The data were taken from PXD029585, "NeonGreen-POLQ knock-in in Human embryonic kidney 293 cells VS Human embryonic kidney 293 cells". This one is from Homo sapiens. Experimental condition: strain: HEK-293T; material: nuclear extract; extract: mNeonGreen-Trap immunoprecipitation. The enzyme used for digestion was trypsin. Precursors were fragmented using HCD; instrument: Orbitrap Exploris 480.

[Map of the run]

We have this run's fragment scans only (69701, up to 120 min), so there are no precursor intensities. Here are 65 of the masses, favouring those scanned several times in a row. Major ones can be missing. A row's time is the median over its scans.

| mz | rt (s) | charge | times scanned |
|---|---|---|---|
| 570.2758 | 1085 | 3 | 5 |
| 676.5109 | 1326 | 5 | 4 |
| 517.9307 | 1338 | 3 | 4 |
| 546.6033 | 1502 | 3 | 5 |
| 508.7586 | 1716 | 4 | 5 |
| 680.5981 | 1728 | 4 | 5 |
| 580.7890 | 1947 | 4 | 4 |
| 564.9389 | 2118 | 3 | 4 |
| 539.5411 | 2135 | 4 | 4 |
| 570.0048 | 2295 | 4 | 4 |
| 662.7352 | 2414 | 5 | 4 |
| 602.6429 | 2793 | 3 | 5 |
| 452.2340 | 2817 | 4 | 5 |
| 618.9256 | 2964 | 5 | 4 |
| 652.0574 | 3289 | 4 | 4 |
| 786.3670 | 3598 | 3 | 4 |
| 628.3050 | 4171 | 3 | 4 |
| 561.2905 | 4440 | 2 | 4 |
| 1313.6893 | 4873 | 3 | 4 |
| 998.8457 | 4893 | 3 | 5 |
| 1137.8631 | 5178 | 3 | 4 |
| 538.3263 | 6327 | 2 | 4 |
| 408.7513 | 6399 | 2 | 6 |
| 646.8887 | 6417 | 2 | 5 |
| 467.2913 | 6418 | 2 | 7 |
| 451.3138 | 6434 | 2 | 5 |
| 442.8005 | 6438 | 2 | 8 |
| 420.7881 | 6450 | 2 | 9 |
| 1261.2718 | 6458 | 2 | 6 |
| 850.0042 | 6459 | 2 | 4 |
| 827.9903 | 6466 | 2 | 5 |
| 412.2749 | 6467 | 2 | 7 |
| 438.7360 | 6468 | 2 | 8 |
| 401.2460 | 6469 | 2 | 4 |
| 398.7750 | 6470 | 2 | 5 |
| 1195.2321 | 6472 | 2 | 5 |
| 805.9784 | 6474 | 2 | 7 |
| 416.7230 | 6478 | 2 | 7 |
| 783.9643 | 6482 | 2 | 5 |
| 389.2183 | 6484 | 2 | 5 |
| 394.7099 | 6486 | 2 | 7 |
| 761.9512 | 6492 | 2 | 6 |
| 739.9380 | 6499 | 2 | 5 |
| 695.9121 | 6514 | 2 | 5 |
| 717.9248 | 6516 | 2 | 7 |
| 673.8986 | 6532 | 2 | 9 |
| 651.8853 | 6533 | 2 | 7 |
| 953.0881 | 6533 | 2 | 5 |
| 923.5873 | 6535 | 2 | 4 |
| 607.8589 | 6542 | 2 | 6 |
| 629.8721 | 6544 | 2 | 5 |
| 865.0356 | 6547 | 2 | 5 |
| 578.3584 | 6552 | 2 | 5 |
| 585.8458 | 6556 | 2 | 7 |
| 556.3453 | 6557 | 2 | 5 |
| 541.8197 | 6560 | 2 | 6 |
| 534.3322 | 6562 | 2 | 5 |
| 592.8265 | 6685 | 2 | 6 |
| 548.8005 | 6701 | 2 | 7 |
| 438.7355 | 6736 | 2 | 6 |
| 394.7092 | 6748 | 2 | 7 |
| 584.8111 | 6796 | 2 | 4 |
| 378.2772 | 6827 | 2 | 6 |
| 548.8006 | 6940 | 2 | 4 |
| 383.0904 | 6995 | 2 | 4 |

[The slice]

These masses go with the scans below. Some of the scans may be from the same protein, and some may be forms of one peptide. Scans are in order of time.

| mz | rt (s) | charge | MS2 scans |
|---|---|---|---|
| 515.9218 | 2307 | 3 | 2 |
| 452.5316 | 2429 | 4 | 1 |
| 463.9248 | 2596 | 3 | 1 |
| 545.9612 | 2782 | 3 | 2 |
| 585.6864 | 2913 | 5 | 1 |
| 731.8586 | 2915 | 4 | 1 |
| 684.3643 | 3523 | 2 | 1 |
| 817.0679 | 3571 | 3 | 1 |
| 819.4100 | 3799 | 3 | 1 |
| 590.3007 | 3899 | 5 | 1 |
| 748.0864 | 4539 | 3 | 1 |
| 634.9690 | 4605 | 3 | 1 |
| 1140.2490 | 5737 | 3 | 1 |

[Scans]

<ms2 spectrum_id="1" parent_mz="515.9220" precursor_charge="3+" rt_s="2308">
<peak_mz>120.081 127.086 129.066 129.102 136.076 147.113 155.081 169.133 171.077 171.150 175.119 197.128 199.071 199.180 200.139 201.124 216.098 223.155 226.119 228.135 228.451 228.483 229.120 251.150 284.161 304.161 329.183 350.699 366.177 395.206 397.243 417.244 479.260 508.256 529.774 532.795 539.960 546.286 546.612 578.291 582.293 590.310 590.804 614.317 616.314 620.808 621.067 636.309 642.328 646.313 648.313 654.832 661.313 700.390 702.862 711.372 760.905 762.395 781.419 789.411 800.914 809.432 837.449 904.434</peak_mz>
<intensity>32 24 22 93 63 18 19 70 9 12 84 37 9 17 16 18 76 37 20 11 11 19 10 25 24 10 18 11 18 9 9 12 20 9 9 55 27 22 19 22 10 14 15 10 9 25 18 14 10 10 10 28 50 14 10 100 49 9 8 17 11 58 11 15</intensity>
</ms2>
Proposed peptide: HIDLYDKDEIER
Confidence: high, 99%
Matched peaks: 175.119 y1, 304.161 y2, 417.244 y3, 546.286 y4, 661.313 y5, 789.411 y6, 395.206 y6++, 904.434 y7, 590.804 y9++, 648.313 y10++, 251.150 b2, 366.177 b3, 479.260 b4, 642.328 b5, 223.155 a2, 136.076 imm(Y)

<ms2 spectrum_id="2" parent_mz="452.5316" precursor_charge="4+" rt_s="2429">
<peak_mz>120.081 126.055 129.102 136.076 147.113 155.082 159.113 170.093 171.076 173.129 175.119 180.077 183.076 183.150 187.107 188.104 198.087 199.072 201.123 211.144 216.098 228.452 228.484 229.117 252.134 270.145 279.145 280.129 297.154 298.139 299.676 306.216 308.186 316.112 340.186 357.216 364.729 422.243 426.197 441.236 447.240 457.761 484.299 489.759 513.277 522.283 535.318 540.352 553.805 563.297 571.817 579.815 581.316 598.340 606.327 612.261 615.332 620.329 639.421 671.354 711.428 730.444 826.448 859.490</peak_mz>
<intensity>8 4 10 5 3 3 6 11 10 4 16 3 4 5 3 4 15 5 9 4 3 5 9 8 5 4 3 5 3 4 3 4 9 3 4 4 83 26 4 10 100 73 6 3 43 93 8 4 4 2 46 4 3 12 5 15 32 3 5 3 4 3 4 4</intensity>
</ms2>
Proposed peptide: KKPSVVVPLEVIKENK
Confidence: fairly high, 90%
Matched peaks: 147.113 y1, 730.444 y6, 859.490 y7, 535.318 y9++, 357.216 y9+++, 129.102 b2++, 540.352 b5, 639.421 b6

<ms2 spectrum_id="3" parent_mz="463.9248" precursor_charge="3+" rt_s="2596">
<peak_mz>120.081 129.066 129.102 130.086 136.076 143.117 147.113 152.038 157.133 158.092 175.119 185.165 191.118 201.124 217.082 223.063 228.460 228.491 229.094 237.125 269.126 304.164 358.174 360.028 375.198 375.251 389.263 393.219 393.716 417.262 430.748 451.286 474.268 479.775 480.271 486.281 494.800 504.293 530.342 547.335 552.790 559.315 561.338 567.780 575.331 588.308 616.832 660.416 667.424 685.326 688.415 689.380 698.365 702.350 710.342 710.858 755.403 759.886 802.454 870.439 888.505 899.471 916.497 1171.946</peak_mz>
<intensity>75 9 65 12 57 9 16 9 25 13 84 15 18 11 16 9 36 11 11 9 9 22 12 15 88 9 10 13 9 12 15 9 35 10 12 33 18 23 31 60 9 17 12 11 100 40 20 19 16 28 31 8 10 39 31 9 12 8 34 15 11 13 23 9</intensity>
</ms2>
Proposed peptide: RFISALNNVAER
Confidence: high, 99%
Matched peaks: 175.119 y1, 304.164 y2, 375.198 y3, 474.268 y4, 588.308 y5, 702.350 y6, 417.262 b3, 504.293 b4, 575.331 b5, 688.415 b6, 802.454 b7, 916.497 b8, 158.092 y1-NH3, 358.174 y3-NH3, 685.326 y6-NH3, 486.281 b4-H2O, 393.219 b7-NH3++, 899.471 b8-NH3, 389.263 a3, 547.335 a5, 660.416 a6, 888.505 a8, 201.124 internal IS, 229.094 internal NN, 120.081 imm(F)

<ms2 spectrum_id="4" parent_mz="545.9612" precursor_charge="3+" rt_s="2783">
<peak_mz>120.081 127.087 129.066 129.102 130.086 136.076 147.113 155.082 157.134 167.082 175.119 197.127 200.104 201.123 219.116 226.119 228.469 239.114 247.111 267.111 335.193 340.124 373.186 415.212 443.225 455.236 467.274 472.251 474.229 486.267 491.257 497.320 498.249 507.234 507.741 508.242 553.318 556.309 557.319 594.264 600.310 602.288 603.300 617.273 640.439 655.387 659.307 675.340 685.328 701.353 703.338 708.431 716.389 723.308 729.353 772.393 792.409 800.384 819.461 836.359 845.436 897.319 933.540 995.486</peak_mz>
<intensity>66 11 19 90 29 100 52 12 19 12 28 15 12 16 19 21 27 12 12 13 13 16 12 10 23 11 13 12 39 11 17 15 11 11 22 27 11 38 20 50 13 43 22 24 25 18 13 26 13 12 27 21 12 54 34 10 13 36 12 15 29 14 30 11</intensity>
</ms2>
Proposed peptide: RTSEQTPQFLLSTK
Confidence: high, 99%
Matched peaks: 147.113 y1, 335.193 y3, 708.431 y6, 933.540 y8, 467.274 y8++, 474.229 b4, 602.288 b5, 703.338 b6, 800.384 b7, 129.102 y1-H2O, 130.086 y1-NH3, 819.461 y7-NH3, 685.328 b6-H2O, 675.340 a6, 772.393 a7, 373.186 internal PQF, 120.081 imm(F)
Looks chimeric with: KENALVQM[Oxidation]ADGNQAQLAMSHLNGHK (5+, m/z 545.07): 443.225 b4, 455.236 y4, 556.309 b5, 792.409 y7

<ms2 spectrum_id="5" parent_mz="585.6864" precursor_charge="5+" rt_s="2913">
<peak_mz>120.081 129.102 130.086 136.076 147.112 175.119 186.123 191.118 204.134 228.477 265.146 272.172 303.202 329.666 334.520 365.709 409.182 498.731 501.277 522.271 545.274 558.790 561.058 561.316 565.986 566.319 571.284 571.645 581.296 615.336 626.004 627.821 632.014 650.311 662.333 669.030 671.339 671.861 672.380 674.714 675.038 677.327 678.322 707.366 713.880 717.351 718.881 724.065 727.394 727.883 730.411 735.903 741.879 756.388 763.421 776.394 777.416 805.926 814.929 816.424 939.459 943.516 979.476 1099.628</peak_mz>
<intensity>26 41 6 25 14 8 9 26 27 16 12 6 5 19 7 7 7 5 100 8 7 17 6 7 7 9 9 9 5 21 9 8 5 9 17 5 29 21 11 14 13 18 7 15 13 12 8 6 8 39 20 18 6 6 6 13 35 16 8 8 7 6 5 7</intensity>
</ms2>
Proposed peptide: HAAELQAQEGLSNDGETMVNVPHIHAR
Confidence: low, 60%
Matched peaks: 175.119 y1, 730.411 y6, 365.709 y6++, 943.516 y8, 409.182 b4, 522.271 b5

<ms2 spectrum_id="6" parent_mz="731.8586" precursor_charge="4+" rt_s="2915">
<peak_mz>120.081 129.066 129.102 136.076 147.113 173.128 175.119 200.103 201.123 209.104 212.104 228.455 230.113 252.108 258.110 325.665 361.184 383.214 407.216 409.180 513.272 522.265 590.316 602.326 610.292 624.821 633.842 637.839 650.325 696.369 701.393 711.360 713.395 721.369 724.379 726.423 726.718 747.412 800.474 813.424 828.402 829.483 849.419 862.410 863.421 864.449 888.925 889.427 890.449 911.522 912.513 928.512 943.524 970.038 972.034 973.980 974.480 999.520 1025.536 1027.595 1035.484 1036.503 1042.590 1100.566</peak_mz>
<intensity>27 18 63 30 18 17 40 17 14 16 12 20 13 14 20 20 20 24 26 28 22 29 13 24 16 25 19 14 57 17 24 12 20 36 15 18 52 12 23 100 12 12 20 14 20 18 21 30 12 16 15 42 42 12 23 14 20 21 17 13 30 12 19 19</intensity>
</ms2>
Proposed peptide: HAAELQAQEGLSNDGETMVNVPHIHAR
Confidence: high, 99%
Matched peaks: 175.119 y1, 383.214 y3, 829.483 y7, 943.524 y8, 1042.590 y9, 637.839 y11++, 888.925 y16++, 973.980 y18++, 209.104 b2, 409.180 b4, 522.265 b5, 650.325 b6, 325.665 b6++, 721.369 b7, 361.184 b7++, 849.419 b8, 1035.484 b10, 889.427 y16++ isotope, 974.480 y18++ isotope
Looks chimeric with: QEVSRIPASQTSVPFDHLGK (3+, m/z 732.72): 147.113 y1, 258.110 b2, 713.395 b6, 813.424 y7, 999.520 y9, 1100.566 y10

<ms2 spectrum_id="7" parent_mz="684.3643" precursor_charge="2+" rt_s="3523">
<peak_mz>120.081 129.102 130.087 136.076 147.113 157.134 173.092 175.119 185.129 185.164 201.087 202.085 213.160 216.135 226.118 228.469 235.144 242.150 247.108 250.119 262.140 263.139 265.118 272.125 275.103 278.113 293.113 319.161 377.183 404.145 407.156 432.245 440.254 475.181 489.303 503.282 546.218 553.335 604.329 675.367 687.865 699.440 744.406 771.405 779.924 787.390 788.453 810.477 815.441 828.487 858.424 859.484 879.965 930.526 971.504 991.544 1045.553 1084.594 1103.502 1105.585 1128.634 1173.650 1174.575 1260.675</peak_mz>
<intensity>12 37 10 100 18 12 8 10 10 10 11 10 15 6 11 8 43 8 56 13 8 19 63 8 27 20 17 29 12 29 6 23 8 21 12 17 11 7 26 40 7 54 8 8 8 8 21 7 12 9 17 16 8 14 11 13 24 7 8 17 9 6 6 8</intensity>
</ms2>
Proposed peptide: VYNYEPLTQLK
Confidence: high, 99%
Matched peaks: 147.113 y1, 489.303 y4, 699.440 y6, 828.487 y7, 991.544 y8, 1105.585 y9, 263.139 b2, 377.183 b3, 129.102 y1-H2O, 130.087 y1-NH3, 810.477 y7-H2O, 235.144 a2, 407.156 internal NYE, 440.254 internal PLTQ, 553.335 internal PLTQL, 136.076 imm(Y)
Looks chimeric with: EYEAALNSKDAALATALGDK (3+, m/z 684.35): 262.140 y2, 293.113 b2, 319.161 y3, 432.245 y4, 503.282 y5, 604.329 y6, 675.367 y7, 788.453 y8, 859.484 y9, 930.526 y10, 1045.553 y11, 1173.650 y12, 1260.675 y13

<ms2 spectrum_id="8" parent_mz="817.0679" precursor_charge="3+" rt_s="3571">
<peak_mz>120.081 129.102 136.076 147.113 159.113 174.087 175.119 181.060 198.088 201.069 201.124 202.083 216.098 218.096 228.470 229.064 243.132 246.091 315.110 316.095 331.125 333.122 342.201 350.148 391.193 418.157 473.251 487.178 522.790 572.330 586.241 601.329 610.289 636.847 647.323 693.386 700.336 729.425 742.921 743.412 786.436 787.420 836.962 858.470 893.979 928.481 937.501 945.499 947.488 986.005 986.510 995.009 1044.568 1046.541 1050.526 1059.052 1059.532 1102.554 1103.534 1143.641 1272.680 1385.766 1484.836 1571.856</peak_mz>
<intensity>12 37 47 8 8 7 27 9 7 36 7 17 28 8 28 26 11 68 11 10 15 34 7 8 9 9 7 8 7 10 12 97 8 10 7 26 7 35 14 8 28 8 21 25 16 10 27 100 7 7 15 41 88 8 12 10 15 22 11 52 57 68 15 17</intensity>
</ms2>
Proposed peptide: MNSQDSNTSVLEVVSEKPLSER
Confidence: high, 99%
Matched peaks: 175.119 y1, 391.193 y3, 601.329 y5, 729.425 y6, 858.470 y7, 945.499 y8, 473.251 y8++, 1044.568 y9, 522.790 y9++, 1143.641 y10, 572.330 y10++, 1272.680 y11, 636.847 y11++, 1385.766 y12, 693.386 y12++, 1484.836 y13, 742.921 y13++, 1571.856 y14, 786.436 y14++, 836.962 y15++, 893.979 y16++, 937.501 y17++, 995.009 y18++, 1059.052 y19++, 1102.554 y20++, 246.091 b2, 333.122 b3, 928.481 y8-NH3, 986.005 y18-H2O++, 986.510 y18-NH3++, 1050.526 y19-NH3++, 229.064 b2-NH3, 315.110 b3-H2O, 316.095 b3-NH3, 218.096 a2, 174.087 internal NS-CO, 198.088 internal SQ-H2O, 201.124 internal LS, 202.083 internal NS, 216.098 internal SQ, 243.132 internal LE, 331.125 internal SQD, 342.201 internal VLE, 418.157 internal SQDS

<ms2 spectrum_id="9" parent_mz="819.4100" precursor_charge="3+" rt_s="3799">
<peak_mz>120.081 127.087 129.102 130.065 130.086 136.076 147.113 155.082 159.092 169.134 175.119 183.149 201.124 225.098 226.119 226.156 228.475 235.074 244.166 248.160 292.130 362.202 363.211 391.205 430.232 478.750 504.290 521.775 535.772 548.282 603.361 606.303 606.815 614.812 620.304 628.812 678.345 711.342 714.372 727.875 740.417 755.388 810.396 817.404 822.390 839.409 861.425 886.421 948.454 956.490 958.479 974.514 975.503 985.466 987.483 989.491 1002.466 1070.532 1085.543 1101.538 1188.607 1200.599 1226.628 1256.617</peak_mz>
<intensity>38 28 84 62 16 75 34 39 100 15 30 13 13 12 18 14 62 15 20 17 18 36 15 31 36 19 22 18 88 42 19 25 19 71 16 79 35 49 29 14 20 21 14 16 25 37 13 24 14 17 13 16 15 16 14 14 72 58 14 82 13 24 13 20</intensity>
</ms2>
Proposed peptide: GPVHIVHSENWVVYQYWNTK
Confidence: high, 99%
Matched peaks: 147.113 y1, 248.160 y2, 362.202 y3, 548.282 y4, 711.342 y5, 839.409 y6, 1002.466 y7, 1101.538 y8, 1200.599 y9, 155.082 b2, 391.205 b4, 504.290 b5, 603.361 b6, 740.417 b7, 956.490 b9, 478.750 b9++, 1070.532 b10, 535.772 b10++, 1256.617 b11, 628.812 b11++, 678.345 b12++, 727.875 b13++, 129.102 y1-H2O, 130.086 y1-NH3, 620.304 b11-NH3++, 127.087 a2, 226.156 a3, 363.211 a4, 225.098 internal HS, 292.130 internal YQ, 136.076 imm(Y), 159.092 imm(W)

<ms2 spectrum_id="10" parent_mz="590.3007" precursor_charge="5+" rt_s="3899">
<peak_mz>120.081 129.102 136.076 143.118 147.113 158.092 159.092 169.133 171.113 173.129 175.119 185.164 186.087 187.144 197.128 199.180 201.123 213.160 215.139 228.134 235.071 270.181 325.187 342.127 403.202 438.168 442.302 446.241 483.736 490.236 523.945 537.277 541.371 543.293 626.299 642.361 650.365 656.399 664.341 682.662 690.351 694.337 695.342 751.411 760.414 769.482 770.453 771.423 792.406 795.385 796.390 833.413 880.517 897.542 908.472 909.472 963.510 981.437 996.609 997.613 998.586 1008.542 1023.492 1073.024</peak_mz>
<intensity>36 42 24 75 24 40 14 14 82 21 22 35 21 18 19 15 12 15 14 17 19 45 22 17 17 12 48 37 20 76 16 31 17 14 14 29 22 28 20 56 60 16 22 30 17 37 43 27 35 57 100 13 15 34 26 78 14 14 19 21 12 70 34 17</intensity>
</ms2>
Proposed peptide: HVDKGTAEGAVDAMLLHGQDVITVSNGGR
Confidence: fairly high, 90%
Matched peaks: 175.119 y1, 403.202 y4, 490.236 y5, 690.351 y7, 537.277 b5, 483.736 b10++, 626.299 b13++, 1023.492 b20++, 682.662 b20+++, 1073.024 b21++, 158.092 y1-NH3, 796.390 b16-NH3++, 228.134 internal GAV
Looks chimeric with: KSMVPVQVQLDVPVVK (3+, m/z 589.35): 147.113 y1, 442.302 y4, 446.241 b4, 541.371 y5, 543.293 b5, 642.361 b6, 656.399 y6, 769.482 y7, 897.542 y8, 996.609 y9

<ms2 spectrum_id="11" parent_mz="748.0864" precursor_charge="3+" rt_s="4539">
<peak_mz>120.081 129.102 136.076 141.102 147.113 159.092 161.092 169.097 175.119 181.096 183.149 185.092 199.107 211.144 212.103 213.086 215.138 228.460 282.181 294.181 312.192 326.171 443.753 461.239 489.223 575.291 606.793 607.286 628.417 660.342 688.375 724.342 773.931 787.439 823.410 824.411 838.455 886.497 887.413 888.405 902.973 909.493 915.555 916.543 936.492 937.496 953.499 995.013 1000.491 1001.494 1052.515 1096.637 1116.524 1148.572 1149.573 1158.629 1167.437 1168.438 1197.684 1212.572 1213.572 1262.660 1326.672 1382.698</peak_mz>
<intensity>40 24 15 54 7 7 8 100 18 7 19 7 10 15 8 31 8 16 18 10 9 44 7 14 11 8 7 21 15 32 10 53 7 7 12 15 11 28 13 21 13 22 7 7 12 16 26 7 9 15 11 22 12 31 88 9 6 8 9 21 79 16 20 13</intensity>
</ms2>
Proposed peptide: LPTLPGISHETPLPESALTLR
Confidence: fairly high, 90%
Matched peaks: 175.119 y1, 886.497 y8, 443.753 y8++, 1096.637 y10, 1197.684 y11, 909.493 y17++, 211.144 b2, 312.192 b3, 294.181 b3-H2O, 183.149 a2
Looks chimeric with: APLPDLYPFGTM[Oxidation]R (2+, m/z 747.38): 169.097 b2, 282.181 b3, 724.342 y6, 887.413 y7, 1000.491 y8, 1212.572 y10

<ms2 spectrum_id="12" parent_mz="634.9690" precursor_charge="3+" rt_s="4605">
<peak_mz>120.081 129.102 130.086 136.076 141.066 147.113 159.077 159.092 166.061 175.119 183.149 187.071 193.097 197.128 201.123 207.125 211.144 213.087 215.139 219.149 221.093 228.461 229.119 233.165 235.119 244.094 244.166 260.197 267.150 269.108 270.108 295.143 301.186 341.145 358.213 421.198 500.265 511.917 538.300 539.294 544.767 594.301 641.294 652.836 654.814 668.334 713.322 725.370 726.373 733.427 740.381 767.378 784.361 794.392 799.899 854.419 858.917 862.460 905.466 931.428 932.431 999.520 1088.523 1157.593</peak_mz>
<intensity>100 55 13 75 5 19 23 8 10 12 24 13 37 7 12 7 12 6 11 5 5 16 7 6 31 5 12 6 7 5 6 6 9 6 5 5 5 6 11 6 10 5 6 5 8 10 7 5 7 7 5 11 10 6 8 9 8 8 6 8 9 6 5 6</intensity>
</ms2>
Proposed peptide: DAEMDRIFANTESYLK
Confidence: fairly high, 90%
Matched peaks: 147.113 y1, 260.197 y2, 740.381 y6, 854.419 y7, 794.392 y13++, 858.917 y14++, 187.071 b2, 129.102 y1-H2O, 130.086 y1-NH3, 159.077 a2, 120.081 imm(F), 136.076 imm(Y)

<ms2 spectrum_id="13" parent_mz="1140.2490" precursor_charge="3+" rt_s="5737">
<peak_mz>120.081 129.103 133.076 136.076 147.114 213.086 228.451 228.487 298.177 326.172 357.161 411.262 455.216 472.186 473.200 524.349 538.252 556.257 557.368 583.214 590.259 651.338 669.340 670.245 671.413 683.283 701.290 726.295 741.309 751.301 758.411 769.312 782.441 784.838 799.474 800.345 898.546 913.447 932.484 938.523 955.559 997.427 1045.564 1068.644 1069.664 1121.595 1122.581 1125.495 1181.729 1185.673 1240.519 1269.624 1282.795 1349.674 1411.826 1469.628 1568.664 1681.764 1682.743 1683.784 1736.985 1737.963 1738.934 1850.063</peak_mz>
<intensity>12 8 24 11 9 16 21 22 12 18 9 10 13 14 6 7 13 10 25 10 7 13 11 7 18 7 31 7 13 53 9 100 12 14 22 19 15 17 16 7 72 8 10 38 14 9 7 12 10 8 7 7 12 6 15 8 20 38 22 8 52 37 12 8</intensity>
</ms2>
Proposed peptide: HSENDSVPMQDTQVLPDIETLIGVQNPSLLK selected as M+1
Confidence: high, 99%
Matched peaks: 147.114 y1, 557.368 y5, 671.413 y6, 799.474 y7, 898.546 y8, 955.559 y9, 1068.644 y10, 1181.729 y11, 1282.795 y12, 1411.826 y13, 1736.985 y16, 1850.063 y17, 583.214 b5, 670.245 b6, 769.312 b7, 1568.664 b14, 784.838 b14++, 1681.764 b15, 129.103 y1-H2O, 782.441 y7-NH3, 938.523 y9-NH3, 751.301 b7-H2O, 726.295 b13-H2O++, 213.086 internal PD, 298.177 internal PSL, 326.172 internal LPD, 357.161 internal PMQ, 411.262 internal PSLL, 455.216 internal PDIE, 472.186 internal PMQD, 473.200 internal QDTQ, 701.290 internal PMQDTQ

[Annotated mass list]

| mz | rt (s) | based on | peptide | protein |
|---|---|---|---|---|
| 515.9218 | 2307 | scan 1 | HIDLYDKDEIER | MCM8 |
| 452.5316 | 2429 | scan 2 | KKPSVVVPLEVIKENK | TET1 |
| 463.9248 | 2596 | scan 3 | RFISALNNVAER | MCM8 |
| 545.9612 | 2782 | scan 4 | RTSEQTPQFLLSTK | MCM8 |
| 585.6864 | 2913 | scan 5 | HAAELQAQEGLSNDGETMVNVPHIHAR (uncertain) | MCM8, if the peptide is right |
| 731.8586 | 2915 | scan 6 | HAAELQAQEGLSNDGETMVNVPHIHAR | MCM8 |
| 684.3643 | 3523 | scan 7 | VYNYEPLTQLK | MCM8 |
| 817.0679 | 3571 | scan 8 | MNSQDSNTSVLEVVSEKPLSER | MCM8 |
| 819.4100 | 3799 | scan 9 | GPVHIVHSENWVVYQYWNTK | EMC1 |
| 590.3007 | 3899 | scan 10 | HVDKGTAEGAVDAMLLHGQDVITVSNGGR | EMC1 |
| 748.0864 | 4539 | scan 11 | LPTLPGISHETPLPESALTLR | TET1 |
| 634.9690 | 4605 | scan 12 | DAEMDRIFANTESYLK | NCBP1 |
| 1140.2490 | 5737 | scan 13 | HSENDSVPMQDTQVLPDIETLIGVQNPSLLK selected as M+1 | TET1 |

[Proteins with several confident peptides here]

- Scans 1, 3, 4, 6, 7 and 8: 6 peptides of DNA helicase MCM8 (MCM8, Q9UJA3). These scans cover residues 47-60, 106-117, 171-208, 628-649 and 778-789 of its 840 residues. Scan 5 may belong here too.
- Scans 2, 11 and 13: 3 peptides of Methylcytosine dioxygenase TET1 (TET1, Q8NFU7). These scans cover residues 152-182, 629-644 and 1334-1354 of its 2136 residues.
- Scans 9 and 10: 2 peptides of ER membrane protein complex subunit 1 (EMC1, Q8N766). These scans cover residues 77-105 and 780-799 of its 993 residues.